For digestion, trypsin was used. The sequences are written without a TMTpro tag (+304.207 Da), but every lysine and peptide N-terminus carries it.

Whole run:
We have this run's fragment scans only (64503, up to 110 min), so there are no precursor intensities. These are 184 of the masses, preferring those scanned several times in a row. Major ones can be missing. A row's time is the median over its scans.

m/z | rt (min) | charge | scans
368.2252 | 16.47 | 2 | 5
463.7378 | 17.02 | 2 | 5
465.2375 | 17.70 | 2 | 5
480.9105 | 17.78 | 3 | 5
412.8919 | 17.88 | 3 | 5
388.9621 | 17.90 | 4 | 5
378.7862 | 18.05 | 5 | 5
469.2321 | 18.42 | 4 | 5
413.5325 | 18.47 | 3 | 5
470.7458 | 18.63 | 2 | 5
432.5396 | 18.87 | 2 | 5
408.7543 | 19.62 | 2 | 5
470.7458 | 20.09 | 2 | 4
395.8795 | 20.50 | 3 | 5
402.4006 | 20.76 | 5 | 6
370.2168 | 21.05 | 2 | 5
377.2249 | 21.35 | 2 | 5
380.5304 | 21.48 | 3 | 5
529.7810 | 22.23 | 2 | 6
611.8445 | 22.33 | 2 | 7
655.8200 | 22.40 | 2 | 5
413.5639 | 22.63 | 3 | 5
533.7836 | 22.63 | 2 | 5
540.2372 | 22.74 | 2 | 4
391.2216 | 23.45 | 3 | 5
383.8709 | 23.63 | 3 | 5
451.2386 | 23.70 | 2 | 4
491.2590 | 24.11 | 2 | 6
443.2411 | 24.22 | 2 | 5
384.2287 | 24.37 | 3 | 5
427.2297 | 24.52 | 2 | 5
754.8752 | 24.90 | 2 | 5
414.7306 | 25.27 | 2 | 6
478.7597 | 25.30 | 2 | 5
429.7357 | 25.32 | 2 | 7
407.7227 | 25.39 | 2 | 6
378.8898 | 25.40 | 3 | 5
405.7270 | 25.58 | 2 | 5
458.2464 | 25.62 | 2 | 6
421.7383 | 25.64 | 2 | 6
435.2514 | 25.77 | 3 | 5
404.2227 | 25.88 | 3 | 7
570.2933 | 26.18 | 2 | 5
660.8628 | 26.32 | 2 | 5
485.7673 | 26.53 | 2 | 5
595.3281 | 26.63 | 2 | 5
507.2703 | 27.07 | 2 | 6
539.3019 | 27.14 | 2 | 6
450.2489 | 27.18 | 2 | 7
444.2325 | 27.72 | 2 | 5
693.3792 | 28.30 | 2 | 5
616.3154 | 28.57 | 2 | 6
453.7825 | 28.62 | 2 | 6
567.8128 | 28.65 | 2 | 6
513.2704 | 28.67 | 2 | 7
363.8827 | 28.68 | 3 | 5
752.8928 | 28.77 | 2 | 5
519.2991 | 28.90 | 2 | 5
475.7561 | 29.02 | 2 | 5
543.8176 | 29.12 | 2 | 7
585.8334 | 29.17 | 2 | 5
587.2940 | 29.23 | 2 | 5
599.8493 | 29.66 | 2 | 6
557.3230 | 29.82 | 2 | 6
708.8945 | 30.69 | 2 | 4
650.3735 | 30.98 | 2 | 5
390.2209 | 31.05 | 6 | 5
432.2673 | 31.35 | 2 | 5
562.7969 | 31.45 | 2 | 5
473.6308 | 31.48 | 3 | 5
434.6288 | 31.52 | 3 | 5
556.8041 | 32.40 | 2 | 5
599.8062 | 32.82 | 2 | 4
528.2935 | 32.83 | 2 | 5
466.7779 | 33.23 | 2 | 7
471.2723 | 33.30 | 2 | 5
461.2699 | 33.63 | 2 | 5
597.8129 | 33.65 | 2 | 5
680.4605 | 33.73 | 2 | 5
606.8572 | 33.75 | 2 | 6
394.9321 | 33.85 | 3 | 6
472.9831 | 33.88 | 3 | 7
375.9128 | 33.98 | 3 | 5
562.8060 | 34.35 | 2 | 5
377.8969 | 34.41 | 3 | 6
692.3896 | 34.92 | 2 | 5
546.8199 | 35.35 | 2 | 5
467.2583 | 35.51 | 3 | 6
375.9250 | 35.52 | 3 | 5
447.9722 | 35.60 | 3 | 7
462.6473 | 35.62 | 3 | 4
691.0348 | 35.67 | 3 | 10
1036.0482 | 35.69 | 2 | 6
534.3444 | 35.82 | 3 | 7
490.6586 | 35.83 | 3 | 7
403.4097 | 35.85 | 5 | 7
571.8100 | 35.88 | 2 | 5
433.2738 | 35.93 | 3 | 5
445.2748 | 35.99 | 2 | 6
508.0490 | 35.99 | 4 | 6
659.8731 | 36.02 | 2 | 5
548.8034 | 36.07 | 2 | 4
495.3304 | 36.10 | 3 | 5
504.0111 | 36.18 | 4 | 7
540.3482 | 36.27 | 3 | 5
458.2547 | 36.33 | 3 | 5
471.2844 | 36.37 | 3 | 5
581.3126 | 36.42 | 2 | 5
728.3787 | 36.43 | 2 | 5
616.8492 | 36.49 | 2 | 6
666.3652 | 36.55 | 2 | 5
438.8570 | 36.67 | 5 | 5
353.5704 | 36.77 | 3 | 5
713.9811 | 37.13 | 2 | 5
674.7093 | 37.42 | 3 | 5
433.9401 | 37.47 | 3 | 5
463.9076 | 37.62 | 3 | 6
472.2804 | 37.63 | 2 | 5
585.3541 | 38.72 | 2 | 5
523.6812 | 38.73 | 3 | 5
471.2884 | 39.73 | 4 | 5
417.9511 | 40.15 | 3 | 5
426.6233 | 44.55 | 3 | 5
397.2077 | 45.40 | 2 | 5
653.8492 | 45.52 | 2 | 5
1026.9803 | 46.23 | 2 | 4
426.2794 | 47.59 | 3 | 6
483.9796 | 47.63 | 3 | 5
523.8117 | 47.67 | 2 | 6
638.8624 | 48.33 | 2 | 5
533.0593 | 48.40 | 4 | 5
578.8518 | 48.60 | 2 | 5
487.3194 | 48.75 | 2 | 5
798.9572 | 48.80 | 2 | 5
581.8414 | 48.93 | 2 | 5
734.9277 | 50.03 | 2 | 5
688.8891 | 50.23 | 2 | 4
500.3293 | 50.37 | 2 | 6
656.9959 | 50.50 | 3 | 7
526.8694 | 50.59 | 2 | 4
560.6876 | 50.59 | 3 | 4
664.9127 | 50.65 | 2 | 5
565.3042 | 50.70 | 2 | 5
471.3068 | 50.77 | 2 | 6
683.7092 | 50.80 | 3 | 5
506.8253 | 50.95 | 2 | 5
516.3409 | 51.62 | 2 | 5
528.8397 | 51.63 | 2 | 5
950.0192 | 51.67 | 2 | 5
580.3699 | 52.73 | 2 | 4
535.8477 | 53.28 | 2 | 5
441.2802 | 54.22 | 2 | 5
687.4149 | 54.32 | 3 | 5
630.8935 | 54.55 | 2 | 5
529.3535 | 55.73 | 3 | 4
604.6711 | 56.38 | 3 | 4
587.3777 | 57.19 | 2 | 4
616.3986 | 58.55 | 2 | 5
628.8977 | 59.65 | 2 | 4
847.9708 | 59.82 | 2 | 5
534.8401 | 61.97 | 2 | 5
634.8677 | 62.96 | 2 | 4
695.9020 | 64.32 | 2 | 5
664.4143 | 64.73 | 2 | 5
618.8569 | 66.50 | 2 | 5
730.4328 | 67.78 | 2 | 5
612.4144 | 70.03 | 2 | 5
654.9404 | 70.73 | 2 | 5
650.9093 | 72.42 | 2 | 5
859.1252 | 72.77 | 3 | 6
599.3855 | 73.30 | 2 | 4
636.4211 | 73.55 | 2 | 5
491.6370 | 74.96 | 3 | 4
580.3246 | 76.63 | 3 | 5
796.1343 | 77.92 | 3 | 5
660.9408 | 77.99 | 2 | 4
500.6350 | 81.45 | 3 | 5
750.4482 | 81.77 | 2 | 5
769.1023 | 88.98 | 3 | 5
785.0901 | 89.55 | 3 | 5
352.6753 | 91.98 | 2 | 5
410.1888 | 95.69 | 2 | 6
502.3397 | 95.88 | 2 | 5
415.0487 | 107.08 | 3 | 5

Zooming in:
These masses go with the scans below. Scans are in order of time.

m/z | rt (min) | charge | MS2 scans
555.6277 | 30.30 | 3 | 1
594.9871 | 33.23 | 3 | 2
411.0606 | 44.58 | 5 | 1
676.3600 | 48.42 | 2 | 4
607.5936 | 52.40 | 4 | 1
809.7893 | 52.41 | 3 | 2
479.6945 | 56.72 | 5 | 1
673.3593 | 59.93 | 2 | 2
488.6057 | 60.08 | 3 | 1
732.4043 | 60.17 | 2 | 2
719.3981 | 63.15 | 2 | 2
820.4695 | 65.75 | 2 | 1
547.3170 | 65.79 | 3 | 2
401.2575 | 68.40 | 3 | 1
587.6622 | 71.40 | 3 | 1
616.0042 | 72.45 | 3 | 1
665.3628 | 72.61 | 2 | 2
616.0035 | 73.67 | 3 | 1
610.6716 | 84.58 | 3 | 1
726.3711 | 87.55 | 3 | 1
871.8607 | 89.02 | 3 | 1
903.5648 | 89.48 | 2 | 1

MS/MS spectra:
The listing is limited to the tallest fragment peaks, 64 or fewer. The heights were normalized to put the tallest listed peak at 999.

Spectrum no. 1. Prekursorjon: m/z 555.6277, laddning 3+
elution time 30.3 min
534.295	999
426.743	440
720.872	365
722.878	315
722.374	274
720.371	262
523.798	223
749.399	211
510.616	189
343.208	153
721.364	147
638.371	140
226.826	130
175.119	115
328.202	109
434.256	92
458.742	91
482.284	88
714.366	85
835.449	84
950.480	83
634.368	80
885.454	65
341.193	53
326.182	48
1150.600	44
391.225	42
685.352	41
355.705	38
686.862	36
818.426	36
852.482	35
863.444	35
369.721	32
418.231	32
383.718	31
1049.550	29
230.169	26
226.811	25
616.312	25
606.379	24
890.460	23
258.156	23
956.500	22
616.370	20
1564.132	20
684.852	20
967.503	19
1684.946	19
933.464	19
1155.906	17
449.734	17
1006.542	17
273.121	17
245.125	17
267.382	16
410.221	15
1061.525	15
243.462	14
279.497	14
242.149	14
Explained peaks: 175.119 [y1], 343.208 [y3], 328.202 [y6++], 458.742 [y8++], 616.312 [y11++], 434.256 [b1], 634.368 [b3], 749.399 [b4], 863.444 [b5], 326.182 [y3-NH3], 482.284 [y4-NH3], 638.371 [y6-NH3], 852.482 [y8-CH4SO], 426.743 [y8-CH4SO++], 967.503 [y9-CH4SO], 606.379 [a3], 835.449 [a5], 534.295 [precursor-CH4SO+++]
Possible peptides:
* ETVDNM(+15.99)GVRPAR | confident

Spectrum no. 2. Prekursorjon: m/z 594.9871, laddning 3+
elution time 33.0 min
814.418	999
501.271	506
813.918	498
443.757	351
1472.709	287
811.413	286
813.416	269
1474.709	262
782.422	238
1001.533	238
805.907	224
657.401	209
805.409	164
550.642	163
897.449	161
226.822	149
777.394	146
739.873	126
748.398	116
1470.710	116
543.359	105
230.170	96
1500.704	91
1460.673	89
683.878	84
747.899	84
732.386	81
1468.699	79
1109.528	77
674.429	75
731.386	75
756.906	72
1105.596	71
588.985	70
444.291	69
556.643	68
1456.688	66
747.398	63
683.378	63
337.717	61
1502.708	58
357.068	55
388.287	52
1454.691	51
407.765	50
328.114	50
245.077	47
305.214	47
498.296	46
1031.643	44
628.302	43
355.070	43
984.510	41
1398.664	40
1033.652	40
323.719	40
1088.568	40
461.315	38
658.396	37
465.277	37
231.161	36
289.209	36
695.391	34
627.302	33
Explained peaks: 695.391 [y3], 782.422 [y4], 897.449 [y5], 1109.528 [y7], 461.315 [b1], 231.161 [b1++], 674.429 [b3], 337.717 [b3++], 443.757 [b5++], 1001.533 [b6], 501.271 [b6++], 1088.568 [b7], 245.077 [y2-H2O], 543.359 [b2-NH3], 657.401 [b3-NH3], 984.510 [b6-NH3], 588.985 [precursor-H2O+++], 328.114 [int. PDD], 305.214 [whole tag]
Possible peptides:
* RVNPDDSKED | confident

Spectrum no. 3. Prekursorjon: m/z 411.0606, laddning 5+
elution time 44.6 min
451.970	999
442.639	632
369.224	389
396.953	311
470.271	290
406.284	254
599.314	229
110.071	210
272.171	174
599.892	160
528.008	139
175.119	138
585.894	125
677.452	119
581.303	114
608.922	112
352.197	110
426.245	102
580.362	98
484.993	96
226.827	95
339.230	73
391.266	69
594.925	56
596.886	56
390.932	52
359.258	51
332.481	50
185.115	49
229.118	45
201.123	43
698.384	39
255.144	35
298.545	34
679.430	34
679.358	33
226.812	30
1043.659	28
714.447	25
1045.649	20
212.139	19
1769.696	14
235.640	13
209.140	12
Explained peaks: 175.119 [y1], 272.171 [y2], 369.224 [y3], 185.115 [y3++], 470.271 [y4], 235.640 [y4++], 599.314 [y5], 698.384 [y6], 298.545 [b2+++], 608.922 [b5++], 406.284 [b5+++], 677.452 [b6++], 451.970 [b6+++], 484.993 [b7+++], 528.008 [b8+++], 255.144 [y2-NH3], 352.197 [y3-NH3], 581.303 [y5-H2O], 201.123 [int. VE-CO], 229.118 [int. VE], 110.071 [imm. H]
Possible peptides:
* KRPLLHVETPPR | confident

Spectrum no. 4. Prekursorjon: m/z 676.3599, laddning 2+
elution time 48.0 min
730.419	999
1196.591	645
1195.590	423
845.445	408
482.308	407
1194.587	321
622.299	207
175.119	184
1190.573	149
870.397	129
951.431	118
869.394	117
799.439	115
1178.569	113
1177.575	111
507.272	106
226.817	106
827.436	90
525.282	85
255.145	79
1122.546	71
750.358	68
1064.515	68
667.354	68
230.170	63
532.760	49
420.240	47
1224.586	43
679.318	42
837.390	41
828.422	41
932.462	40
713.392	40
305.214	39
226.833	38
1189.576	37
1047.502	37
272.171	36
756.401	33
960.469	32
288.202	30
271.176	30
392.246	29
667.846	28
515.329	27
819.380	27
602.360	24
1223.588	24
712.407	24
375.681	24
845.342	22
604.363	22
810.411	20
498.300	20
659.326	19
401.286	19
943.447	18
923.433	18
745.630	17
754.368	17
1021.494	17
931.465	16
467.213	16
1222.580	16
Explained peaks: 175.119 [y1], 288.202 [y2], 401.286 [y3], 515.329 [y4], 602.360 [y5], 730.419 [y7], 845.445 [y8], 960.469 [y9], 392.246 [b1], 507.272 [b2], 622.299 [b3], 679.318 [b4], 750.358 [b5], 837.390 [b6], 951.431 [b7], 1064.515 [b8], 271.176 [y2-NH3], 498.300 [y4-NH3], 712.407 [y7-H2O], 713.392 [y7-NH3], 827.436 [y8-H2O], 828.422 [y8-NH3], 943.447 [y9-NH3], 819.380 [b6-H2O], 923.433 [a7], 667.354 [precursor-H2O++], 667.846 [precursor-NH3++], 305.214 [whole tag]
Possible peptides:
* SDN(+0.98)GASNLLR | confident

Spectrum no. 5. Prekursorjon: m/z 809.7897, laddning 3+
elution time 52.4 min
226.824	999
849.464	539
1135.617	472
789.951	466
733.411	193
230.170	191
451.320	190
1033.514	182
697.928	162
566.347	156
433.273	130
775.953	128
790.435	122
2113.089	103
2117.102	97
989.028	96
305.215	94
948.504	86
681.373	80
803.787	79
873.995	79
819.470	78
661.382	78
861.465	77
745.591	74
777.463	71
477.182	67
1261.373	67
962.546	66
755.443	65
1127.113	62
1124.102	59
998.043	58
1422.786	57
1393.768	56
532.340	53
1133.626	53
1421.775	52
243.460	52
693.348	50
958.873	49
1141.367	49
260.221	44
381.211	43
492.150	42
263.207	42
Explained peaks: 451.320 [y1], 566.347 [y2], 681.373 [y3], 849.464 [y5], 962.546 [y6], 697.928 [y7++], 755.443 [y8++], 819.470 [y10++], 948.504 [y12++], 998.043 [y13++], 433.273 [b1], 532.340 [b2], 661.382 [b3], 790.435 [b4], 861.465 [b5], 1033.514 [b7], 733.411 [b8++], 789.951 [b9++], 873.995 [b11++], 989.028 [b13++], 803.787 [precursor-H2O+++], 305.215 [whole tag]
Possible peptides:
* QVEEAGDKLPADDK | confident

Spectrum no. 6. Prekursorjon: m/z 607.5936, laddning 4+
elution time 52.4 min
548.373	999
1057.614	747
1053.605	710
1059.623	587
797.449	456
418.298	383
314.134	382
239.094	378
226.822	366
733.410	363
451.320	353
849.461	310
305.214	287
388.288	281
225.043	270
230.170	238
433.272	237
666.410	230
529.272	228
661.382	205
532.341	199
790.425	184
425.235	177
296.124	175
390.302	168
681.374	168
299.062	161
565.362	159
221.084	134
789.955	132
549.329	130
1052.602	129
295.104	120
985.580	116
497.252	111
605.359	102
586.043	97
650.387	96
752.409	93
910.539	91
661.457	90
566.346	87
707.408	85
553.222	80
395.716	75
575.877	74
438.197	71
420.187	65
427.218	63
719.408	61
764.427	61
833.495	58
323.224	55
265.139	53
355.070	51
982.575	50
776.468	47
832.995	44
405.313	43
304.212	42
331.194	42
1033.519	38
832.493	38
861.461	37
Same neutral mass as scan 5, at another charge and at about the same time. The peaks in common include scan 5's b5, b7, b8++, b9++, y1, y2, y3 and y5.
Explained peaks: 451.320 [y1], 566.346 [y2], 681.374 [y3], 752.409 [y4], 849.461 [y5], 425.235 [y5++], 433.272 [b1], 532.341 [b2], 661.382 [b3], 790.425 [b4], 861.461 [b5], 1033.519 [b7], 733.410 [b8++], 789.955 [b9++], 605.359 [int. GDK], 305.214 [whole tag]
Possible peptides:
* QVEEAGDKLPADDK | confident

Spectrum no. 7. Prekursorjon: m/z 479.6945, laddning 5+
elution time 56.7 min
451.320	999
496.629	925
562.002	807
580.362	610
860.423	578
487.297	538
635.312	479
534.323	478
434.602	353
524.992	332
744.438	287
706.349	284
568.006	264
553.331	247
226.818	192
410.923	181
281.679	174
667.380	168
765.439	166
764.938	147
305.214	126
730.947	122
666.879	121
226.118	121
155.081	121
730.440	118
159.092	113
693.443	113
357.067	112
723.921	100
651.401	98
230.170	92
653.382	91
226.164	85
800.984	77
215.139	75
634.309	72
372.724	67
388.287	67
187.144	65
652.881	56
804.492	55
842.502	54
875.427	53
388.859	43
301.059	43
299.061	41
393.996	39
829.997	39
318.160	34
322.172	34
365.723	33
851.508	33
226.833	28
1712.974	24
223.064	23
Explained peaks: 451.320 [y1], 226.164 [y1++], 580.362 [y2], 693.443 [y3], 410.923 [b5+++], 651.401 [b6++], 434.602 [b6+++], 744.438 [b7++], 496.629 [b7+++], 800.984 [b8++], 534.323 [b8+++], 851.508 [b9++], 568.006 [b9+++], 281.679 [y2-H2O++], 842.502 [b9-H2O++], 187.144 [int. IT-CO], 215.139 [int. IT], 159.092 [imm. W], 305.214 [whole tag]
Possible peptides:
* AKRHEAWITLEK | likely

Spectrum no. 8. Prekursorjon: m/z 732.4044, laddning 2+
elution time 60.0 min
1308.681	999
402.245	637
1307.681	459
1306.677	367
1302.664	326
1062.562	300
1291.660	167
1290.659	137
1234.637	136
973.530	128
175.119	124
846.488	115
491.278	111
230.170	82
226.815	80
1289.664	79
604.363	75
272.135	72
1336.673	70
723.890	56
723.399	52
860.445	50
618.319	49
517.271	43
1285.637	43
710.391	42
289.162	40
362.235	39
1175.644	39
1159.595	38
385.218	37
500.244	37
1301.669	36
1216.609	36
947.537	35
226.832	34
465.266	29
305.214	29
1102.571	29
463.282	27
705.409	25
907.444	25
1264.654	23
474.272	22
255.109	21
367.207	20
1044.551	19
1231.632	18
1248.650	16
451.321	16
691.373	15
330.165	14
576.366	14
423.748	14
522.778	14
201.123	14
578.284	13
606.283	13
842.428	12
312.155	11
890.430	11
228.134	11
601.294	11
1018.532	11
Explained peaks: 175.119 [y1], 289.162 [y2], 402.245 [y3], 517.271 [y4], 618.319 [y5], 860.445 [y7], 973.530 [y8], 1102.571 [y9], 362.235 [b1], 491.278 [b2], 604.363 [b3], 846.488 [b5], 947.537 [b6], 1062.562 [b7], 1175.644 [b8], 272.135 [y2-NH3], 385.218 [y3-NH3], 500.244 [y4-NH3], 601.294 [y5-NH3], 842.428 [y7-H2O], 1044.551 [b7-H2O], 463.282 [a2], 576.366 [a3], 723.399 [precursor-H2O++], 723.890 [precursor-NH3++], 312.155 [int. ITD-H2O], 330.165 [int. ITD], 305.214 [whole tag]
Possible peptides:
* GELEITDINR | probable
* GELEITDLNR | unlikely
The I/L forms fit the peaks equally well.

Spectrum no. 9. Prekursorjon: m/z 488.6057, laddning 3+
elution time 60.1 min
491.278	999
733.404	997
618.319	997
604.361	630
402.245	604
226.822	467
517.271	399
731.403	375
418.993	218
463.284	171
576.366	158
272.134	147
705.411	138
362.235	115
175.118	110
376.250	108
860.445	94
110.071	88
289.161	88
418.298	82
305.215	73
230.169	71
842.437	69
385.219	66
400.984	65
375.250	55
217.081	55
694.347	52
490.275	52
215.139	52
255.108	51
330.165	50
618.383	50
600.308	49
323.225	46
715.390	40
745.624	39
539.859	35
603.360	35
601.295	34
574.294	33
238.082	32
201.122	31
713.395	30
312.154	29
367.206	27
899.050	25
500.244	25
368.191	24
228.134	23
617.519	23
Same neutral mass as scan 8, at another charge and at about the same time. The peaks in common include that scan's b2, b3, y1, y2, y3, y4, y5 and y7.
Explained peaks: 175.118 [y1], 289.161 [y2], 402.245 [y3], 517.271 [y4], 618.319 [y5], 731.403 [y6], 860.445 [y7], 362.235 [b1], 491.278 [b2], 604.361 [b3], 733.404 [b4], 272.134 [y2-NH3], 385.219 [y3-NH3], 500.244 [y4-NH3], 600.308 [y5-H2O], 601.295 [y5-NH3], 713.395 [y6-H2O], 842.437 [y7-H2O], 715.390 [b4-H2O], 463.284 [a2], 576.366 [a3], 705.411 [a4], 215.139 [int. IT], 217.081 [int. TD], 228.134 [int. IN], 312.154 [int. ITD-H2O], 330.165 [int. ITD], 305.215 [whole tag]
Possible peptides:
* GELEITDINR | probable
* GELEITDLNR | unlikely
The I/L forms fit the peaks equally well.

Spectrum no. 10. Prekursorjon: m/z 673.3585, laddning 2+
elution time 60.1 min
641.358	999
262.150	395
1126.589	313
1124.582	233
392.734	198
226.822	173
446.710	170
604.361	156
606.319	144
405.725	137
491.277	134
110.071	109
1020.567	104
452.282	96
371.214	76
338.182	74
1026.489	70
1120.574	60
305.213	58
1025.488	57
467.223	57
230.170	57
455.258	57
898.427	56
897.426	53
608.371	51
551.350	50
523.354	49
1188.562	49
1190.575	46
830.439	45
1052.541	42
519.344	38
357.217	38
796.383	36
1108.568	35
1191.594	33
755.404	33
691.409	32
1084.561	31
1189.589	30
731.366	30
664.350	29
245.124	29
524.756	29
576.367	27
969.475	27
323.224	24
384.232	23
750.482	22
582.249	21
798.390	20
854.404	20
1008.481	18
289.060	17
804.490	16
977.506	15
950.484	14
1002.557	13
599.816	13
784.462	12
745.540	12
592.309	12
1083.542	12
Explained peaks: 262.150 [y2], 452.282 [b1], 551.350 [b2], 608.371 [b3], 755.404 [b4], 1084.561 [b7], 245.124 [y2-NH3], 731.366 [y7-CH4SO], 830.439 [y8-CH4SO], 691.409 [b4-CH4SO], 804.490 [b5-CH4SO], 1020.567 [b7-CH4SO], 523.354 [a2], 641.358 [precursor-CH4SO++], 664.350 [precursor-H2O++], 305.213 [whole tag]
Possible peptides:
* FVGM(+15.99)LTDSR | probable

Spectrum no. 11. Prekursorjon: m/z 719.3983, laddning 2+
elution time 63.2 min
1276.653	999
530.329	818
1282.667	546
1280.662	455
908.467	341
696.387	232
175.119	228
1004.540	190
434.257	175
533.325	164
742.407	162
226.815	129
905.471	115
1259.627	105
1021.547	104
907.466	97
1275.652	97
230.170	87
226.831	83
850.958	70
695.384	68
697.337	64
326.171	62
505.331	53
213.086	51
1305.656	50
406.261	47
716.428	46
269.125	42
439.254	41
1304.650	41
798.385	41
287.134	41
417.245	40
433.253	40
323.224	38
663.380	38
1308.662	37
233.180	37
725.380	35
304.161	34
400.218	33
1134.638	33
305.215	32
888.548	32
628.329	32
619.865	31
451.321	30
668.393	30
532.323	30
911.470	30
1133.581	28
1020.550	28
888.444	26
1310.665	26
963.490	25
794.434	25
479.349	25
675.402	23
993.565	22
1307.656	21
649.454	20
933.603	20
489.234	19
Explained peaks: 175.119 [y1], 304.161 [y2], 417.245 [y3], 530.329 [y4], 742.407 [y6], 905.471 [y7], 1004.540 [y8], 434.257 [b1], 533.325 [b2], 696.387 [b3], 908.467 [b5], 1021.547 [b6], 1134.638 [b7], 287.134 [y2-NH3], 400.218 [y3-NH3], 628.329 [y5-NH3], 725.380 [y6-NH3], 888.444 [y7-NH3], 406.261 [a1], 505.331 [a2], 668.393 [a3], 213.086 [int. PD], 326.171 [int. PDI], 439.254 [int. PDII], 489.234 [int. YPDI], 305.215 [whole tag]
Possible peptides:
* EVYPDIIER | confident

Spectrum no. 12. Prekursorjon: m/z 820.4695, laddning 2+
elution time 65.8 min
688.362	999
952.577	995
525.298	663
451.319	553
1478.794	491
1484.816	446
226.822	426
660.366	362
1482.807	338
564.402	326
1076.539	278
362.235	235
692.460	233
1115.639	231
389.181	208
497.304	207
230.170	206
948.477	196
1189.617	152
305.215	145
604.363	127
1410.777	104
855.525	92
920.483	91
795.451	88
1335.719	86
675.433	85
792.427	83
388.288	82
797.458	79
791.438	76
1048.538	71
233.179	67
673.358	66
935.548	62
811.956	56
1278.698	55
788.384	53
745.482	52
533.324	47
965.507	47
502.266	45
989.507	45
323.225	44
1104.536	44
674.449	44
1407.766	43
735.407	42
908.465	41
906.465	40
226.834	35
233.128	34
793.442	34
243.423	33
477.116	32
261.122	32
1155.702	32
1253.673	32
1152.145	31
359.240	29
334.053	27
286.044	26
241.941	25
Explained peaks: 451.319 [y1], 564.402 [y2], 692.460 [y3], 855.525 [y4], 952.577 [y5], 1115.639 [y6], 1278.698 [y7], 362.235 [b1], 525.298 [b2], 688.362 [b3], 948.477 [b5], 1076.539 [b6], 1189.617 [b7], 674.449 [y3-H2O], 675.433 [y3-NH3], 935.548 [y5-NH3], 497.304 [a2], 660.366 [a3], 920.483 [a5], 1048.538 [a6], 811.956 [precursor-NH3++], 233.128 [int. YP-CO], 261.122 [int. YP], 389.181 [int. PYQ], 502.266 [int. PYQL], 305.215 [whole tag]
Possible peptides:
* GYYPYQLK | confident
Probably co-isolated: EVAMGNVGYQDSLDANEAIR (3+, m/z 819.40): 359.240 [y3], 533.324 [b2], 604.363 [b3], 673.358 [y6], 735.407 [b4], 788.384 [y7], 792.427 [b5], 906.465 [b6]

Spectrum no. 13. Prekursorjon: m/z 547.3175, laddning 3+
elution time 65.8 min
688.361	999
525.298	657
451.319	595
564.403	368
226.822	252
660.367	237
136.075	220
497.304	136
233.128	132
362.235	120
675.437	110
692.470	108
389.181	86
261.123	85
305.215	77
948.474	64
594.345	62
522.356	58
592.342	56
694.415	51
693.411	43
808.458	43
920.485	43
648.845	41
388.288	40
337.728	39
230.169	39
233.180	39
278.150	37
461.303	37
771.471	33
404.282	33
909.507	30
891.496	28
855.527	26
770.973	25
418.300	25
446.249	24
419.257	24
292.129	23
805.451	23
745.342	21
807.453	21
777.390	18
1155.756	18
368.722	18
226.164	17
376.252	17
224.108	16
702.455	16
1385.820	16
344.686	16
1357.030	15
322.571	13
Same neutral mass as scan 12, at another charge and at about the same time. Shared peaks include that scan's b1, b2, b3, b5, y1, y2 and y4.
Explained peaks: 451.319 [y1], 226.164 [y1++], 564.403 [y2], 855.527 [y4], 362.235 [b1], 525.298 [b2], 688.361 [b3], 948.474 [b5], 675.437 [y3-NH3], 497.304 [a2], 660.367 [a3], 920.485 [a5], 233.128 [int. YP-CO], 261.123 [int. YP], 292.129 [int. YQ], 389.181 [int. PYQ], 136.075 [imm. Y], 305.215 [whole tag]
Possible peptides:
* GYYPYQLK | confident

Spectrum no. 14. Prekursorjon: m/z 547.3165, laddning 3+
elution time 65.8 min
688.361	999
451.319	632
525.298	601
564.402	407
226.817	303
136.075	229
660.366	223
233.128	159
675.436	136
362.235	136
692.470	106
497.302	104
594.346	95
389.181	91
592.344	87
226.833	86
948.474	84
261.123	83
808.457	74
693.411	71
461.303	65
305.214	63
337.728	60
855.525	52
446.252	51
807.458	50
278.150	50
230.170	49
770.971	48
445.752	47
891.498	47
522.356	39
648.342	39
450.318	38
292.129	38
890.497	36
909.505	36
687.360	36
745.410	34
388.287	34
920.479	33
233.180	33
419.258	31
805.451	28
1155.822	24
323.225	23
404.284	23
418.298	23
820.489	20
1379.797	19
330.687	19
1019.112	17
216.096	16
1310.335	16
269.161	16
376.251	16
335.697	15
The same precursor as scan 13 and at about the same time. Recurring here: that scan's b1, b2, b3, b5, y1, y2 and y4.
Explained peaks: 451.319 [y1], 564.402 [y2], 855.525 [y4], 362.235 [b1], 525.298 [b2], 688.361 [b3], 948.474 [b5], 675.436 [y3-NH3], 497.302 [a2], 660.366 [a3], 920.479 [a5], 233.128 [int. YP-CO], 261.123 [int. YP], 292.129 [int. YQ], 389.181 [int. PYQ], 136.075 [imm. Y], 305.214 [whole tag]
Possible peptides:
* GYYPYQLK | confident

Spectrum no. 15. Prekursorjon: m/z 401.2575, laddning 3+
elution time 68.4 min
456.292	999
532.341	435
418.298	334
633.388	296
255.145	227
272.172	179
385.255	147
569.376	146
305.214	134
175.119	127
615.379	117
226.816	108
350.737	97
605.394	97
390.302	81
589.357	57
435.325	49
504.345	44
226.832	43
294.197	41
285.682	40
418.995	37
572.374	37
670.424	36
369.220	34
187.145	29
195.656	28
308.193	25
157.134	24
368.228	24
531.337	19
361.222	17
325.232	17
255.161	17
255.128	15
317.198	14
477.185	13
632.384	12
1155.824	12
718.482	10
Explained peaks: 175.119 [y1], 272.172 [y2], 385.255 [y3], 456.292 [y4], 569.376 [y5], 670.424 [y6], 418.298 [b1], 532.341 [b2], 633.388 [b3], 255.145 [y2-NH3], 368.228 [y3-NH3], 615.379 [b3-H2O], 390.302 [a1], 504.345 [a2], 605.394 [a3], 305.214 [whole tag]
Possible peptides:
* LNTLALPR | confident

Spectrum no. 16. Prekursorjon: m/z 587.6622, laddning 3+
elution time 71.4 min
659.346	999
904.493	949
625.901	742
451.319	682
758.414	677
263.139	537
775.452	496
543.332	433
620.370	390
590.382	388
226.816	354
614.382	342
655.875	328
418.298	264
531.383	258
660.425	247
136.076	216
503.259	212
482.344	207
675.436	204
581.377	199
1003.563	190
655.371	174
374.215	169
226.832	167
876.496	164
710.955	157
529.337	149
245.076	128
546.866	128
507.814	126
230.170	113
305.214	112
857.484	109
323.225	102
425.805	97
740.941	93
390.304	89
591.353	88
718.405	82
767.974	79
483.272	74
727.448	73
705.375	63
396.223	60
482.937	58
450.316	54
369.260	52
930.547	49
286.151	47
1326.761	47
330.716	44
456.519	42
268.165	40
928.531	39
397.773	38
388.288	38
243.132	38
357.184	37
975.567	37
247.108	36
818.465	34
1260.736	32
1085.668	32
Explained peaks: 374.215 [y3], 503.259 [y4], 659.346 [y6], 758.414 [y7], 857.484 [y8], 418.298 [b1], 531.383 [b2], 660.425 [b3], 775.452 [b4], 904.493 [b5], 1003.563 [b6], 286.151 [y2-NH3], 357.184 [y3-NH3], 390.304 [a1], 876.496 [a5], 975.567 [a6], 305.214 [whole tag]
Possible peptides:
* ILEDEVVGVEAQR | confident

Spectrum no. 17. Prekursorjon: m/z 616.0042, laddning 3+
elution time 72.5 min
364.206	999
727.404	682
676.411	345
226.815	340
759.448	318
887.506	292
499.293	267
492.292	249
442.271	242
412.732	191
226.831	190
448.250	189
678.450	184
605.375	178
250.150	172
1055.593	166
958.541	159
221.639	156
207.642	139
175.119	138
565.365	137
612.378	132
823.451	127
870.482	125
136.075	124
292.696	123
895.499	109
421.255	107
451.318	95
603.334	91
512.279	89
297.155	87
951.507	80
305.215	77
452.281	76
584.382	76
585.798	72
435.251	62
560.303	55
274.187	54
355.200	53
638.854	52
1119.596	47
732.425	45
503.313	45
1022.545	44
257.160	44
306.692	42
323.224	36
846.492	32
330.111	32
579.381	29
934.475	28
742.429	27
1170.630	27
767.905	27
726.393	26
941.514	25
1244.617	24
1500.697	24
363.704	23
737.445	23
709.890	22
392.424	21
Explained peaks: 175.119 [y1], 274.187 [y2], 421.255 [y3], 492.292 [y4], 605.375 [y5], 676.411 [y6], 823.451 [y7], 951.507 [y8], 1022.545 [y9], 1119.596 [y10], 560.303 [y10++], 442.271 [b1], 221.639 [b1++], 499.293 [b2], 250.150 [b2++], 612.378 [b3], 306.692 [b3++], 727.404 [b4], 364.206 [b4++], 412.732 [b5++], 895.499 [b6], 448.250 [b6++], 512.279 [b7++], 585.798 [b8++], 257.160 [y2-NH3], 759.448 [y7-CH4SO], 887.506 [y8-CH4SO], 934.475 [y8-NH3], 958.541 [y9-CH4SO], 1055.593 [y10-CH4SO], 1170.630 [y11-CH4SO], 355.200 [b4-H2O++], 584.382 [a3], 297.155 [int. PAQ], 305.215 [whole tag]
Possible peptides:
* HGLDPAQM(+15.99)ALAFVR | confident

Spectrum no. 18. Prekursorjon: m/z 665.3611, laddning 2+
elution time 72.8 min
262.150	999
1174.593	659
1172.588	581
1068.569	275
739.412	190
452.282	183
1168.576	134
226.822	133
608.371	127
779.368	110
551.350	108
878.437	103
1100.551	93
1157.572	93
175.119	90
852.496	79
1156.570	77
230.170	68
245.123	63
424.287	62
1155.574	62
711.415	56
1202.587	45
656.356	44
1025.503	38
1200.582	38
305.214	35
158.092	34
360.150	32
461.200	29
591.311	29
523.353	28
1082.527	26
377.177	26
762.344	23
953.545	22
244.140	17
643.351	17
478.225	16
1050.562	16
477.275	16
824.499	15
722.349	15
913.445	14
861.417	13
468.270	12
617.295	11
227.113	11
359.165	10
Against scan 10, the neutral mass is about 15.99 Da lighter. Shared peaks include scan 10's b1, b2, b3 and y2. Shifted by that mass: scan 10's b4 to 739.412, b7 to 1068.569.
Explained peaks: 175.119 [y1], 262.150 [y2], 377.177 [y3], 478.225 [y4], 591.311 [y5], 722.349 [y6], 779.368 [y7], 878.437 [y8], 452.282 [b1], 551.350 [b2], 608.371 [b3], 739.412 [b4], 852.496 [b5], 953.545 [b6], 1068.569 [b7], 158.092 [y1-NH3], 244.140 [y2-H2O], 245.123 [y2-NH3], 359.165 [y3-H2O], 360.150 [y3-NH3], 461.200 [y4-NH3], 762.344 [y7-NH3], 861.417 [y8-NH3], 1050.562 [b7-H2O], 424.287 [a1], 523.353 [a2], 711.415 [a4], 824.499 [a5], 656.356 [precursor-H2O++], 305.214 [whole tag]
Possible peptides:
* FVGMLTDSR | confident

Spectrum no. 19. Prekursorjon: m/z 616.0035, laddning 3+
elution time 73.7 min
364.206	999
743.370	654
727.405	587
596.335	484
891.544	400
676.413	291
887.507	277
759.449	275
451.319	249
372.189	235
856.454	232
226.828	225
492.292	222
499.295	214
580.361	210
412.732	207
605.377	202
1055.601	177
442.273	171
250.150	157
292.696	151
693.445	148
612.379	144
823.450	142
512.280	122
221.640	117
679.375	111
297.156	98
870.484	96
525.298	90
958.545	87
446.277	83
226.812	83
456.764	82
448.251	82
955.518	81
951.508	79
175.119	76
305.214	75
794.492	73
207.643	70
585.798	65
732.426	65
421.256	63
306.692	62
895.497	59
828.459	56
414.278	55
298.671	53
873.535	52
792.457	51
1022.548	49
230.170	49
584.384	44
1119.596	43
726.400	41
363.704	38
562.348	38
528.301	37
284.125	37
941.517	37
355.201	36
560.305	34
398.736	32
The same precursor as scan 17. Shared peaks include scan 17's y4, y5, y6, y7, y8, y9, y10 and y10++.
Explained peaks: 175.119 [y1], 421.256 [y3], 492.292 [y4], 605.377 [y5], 676.413 [y6], 823.450 [y7], 951.508 [y8], 1022.548 [y9], 1119.596 [y10], 560.305 [y10++], 442.273 [b1], 221.640 [b1++], 499.295 [b2], 250.150 [b2++], 612.379 [b3], 306.692 [b3++], 727.405 [b4], 364.206 [b4++], 412.732 [b5++], 895.497 [b6], 448.251 [b6++], 512.280 [b7++], 585.798 [b8++], 759.449 [y7-CH4SO], 887.507 [y8-CH4SO], 958.545 [y9-CH4SO], 1055.601 [y10-CH4SO], 528.301 [y10-CH4SO++], 355.201 [b4-H2O++], 414.278 [a1], 584.384 [a3], 284.125 [int. DPA], 297.156 [int. PAQ], 305.214 [whole tag]
Possible peptides:
* HGLDPAQM(+15.99)ALAFVR | confident
Probably co-isolated: GYAM(+15.99)IVPTLEK (3+, m/z 616.03): 451.319 [y1], 525.298 [b2], 580.361 [y2], 596.335 [b3], 693.445 [y3], 743.370 [b4], 794.492 [y4], 856.454 [b5], 891.544 [y5], 955.518 [b6]

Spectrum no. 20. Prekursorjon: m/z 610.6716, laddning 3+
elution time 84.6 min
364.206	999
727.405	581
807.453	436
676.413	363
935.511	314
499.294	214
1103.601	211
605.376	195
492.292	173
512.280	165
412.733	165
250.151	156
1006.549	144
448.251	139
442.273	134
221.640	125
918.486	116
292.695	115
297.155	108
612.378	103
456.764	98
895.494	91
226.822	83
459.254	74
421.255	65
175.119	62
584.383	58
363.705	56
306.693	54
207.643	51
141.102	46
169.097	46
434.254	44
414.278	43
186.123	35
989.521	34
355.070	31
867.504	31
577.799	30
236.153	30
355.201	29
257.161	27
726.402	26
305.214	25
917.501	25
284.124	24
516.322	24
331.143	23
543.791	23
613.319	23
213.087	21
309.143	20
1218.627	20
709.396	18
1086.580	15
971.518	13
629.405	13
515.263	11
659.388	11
Compared with scan 19, this peptide measures about 16.00 Da lighter. Recurring here: scan 19's b6, b6++, b7++, y1, y3, y4, y5 and y6. Shifted by that mass, divided by the ion's charge: that scan's b8++ to 577.799, y7 to 807.453, y8 to 935.511, y9 to 1006.549, y10 to 1103.601.
Explained peaks: 175.119 [y1], 421.255 [y3], 492.292 [y4], 605.376 [y5], 676.413 [y6], 807.453 [y7], 935.511 [y8], 1006.549 [y9], 1103.601 [y10], 1218.627 [y11], 442.273 [b1], 221.640 [b1++], 499.294 [b2], 250.151 [b2++], 612.378 [b3], 306.693 [b3++], 727.405 [b4], 364.206 [b4++], 412.733 [b5++], 895.494 [b6], 448.251 [b6++], 512.280 [b7++], 577.799 [b8++], 613.319 [b9++], 257.161 [y2-NH3], 659.388 [y6-NH3], 918.486 [y8-NH3], 989.521 [y9-NH3], 1086.580 [y10-NH3], 543.791 [y10-NH3++], 709.396 [b4-H2O], 355.201 [b4-H2O++], 414.278 [a1], 584.383 [a3], 867.504 [a6], 141.102 [int. PA-CO], 169.097 [int. PA], 213.087 [int. DP], 284.124 [int. DPA], 297.155 [int. PAQ], 331.143 [int. AQM], 305.214 [whole tag]
Possible peptides:
* HGLDPAQMALAFVR | confident

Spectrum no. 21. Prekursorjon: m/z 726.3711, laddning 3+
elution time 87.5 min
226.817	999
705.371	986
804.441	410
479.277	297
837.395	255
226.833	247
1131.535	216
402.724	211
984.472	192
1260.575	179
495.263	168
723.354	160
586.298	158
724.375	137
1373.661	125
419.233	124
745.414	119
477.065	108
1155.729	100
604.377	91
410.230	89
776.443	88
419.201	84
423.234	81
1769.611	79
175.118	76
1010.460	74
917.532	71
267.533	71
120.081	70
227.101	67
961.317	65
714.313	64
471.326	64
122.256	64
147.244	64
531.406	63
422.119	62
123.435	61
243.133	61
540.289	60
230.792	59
Explained peaks: 175.118 [y1], 423.234 [y3], 586.298 [y4], 723.354 [y5], 837.395 [y6], 419.201 [y6++], 984.472 [y7], 1131.535 [y8], 1260.575 [y9], 1373.661 [y10], 479.277 [b2], 705.371 [b4], 804.441 [b5], 917.532 [b6], 776.443 [a5], 227.101 [int. PE], 243.133 [int. LE], 120.081 [imm. F]
Possible peptides:
* SSPEVLEFFNHYFTR | confident

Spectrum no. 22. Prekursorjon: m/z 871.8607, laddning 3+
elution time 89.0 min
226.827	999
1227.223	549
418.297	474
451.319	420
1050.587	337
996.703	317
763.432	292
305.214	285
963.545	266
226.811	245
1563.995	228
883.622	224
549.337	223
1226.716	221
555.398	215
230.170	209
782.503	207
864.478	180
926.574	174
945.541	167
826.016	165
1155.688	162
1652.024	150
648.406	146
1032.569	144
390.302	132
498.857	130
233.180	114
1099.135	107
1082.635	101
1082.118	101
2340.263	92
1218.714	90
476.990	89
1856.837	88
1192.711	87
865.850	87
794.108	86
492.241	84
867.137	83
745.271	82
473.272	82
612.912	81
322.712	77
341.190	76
Explained peaks: 451.319 [y1], 883.622 [y2], 996.703 [y3], 498.857 [y3++], 555.398 [y4++], 612.912 [y5++], 1563.995 [y8], 782.503 [y8++], 826.016 [y9++], 418.297 [b1], 549.337 [b2], 648.406 [b3], 763.432 [b4], 864.478 [b5], 963.545 [b6], 1050.587 [b7], 945.541 [b6-H2O], 1032.569 [b7-H2O], 390.302 [a1], 865.850 [precursor-H2O+++], 305.214 [whole tag]
Possible peptides:
* IMVDTVSPLEDILKK | possible
* IMVDTVSPLEDLLKK | possible
The I/L forms fit the peaks equally well.

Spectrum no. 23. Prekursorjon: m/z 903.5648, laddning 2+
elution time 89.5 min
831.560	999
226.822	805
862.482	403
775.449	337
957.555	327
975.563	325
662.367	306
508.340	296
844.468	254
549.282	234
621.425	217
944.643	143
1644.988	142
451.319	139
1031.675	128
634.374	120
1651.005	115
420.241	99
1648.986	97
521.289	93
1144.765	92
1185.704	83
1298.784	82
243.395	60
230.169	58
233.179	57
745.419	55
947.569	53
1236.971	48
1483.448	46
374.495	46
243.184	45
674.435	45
Explained peaks: 451.319 [y1], 508.340 [y2], 621.425 [y3], 831.560 [y5], 944.643 [y6], 1031.675 [y7], 1144.765 [y8], 420.241 [b1], 549.282 [b2], 662.367 [b3], 775.449 [b4], 862.482 [b5], 975.563 [b6], 1185.704 [b8], 1298.784 [b9], 844.468 [b5-H2O], 957.555 [b6-H2O], 521.289 [a2], 634.374 [a3], 947.569 [a6]
Possible peptides:
* DEILSLPLLGK | confident

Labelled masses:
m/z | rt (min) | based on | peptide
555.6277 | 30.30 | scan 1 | ETVDNM(+15.99)GVRPAR
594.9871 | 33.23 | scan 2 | RVNPDDSKED
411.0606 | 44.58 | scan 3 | KRPLLHVETPPR
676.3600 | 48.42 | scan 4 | SDN(+0.98)GASNLLR
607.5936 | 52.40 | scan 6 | QVEEAGDKLPADDK
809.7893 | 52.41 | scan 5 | QVEEAGDKLPADDK
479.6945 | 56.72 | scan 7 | AKRHEAWITLEK (uncertain)
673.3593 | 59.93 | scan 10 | FVGM(+15.99)LTDSR
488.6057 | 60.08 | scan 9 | GELEITDINR
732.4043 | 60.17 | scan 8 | GELEITDINR
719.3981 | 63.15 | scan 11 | EVYPDIIER
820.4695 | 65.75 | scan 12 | GYYPYQLK
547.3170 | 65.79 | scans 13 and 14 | GYYPYQLK
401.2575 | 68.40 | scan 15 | LNTLALPR
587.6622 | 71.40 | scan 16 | ILEDEVVGVEAQR
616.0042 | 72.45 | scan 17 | HGLDPAQM(+15.99)ALAFVR
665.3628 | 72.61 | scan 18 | FVGMLTDSR
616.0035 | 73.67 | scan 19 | HGLDPAQM(+15.99)ALAFVR
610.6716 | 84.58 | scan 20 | HGLDPAQMALAFVR
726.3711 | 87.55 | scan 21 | SSPEVLEFFNHYFTR
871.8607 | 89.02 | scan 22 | IMVDTVSPLEDILKK (I or L uncertain)
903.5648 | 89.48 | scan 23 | DEILSLPLLGK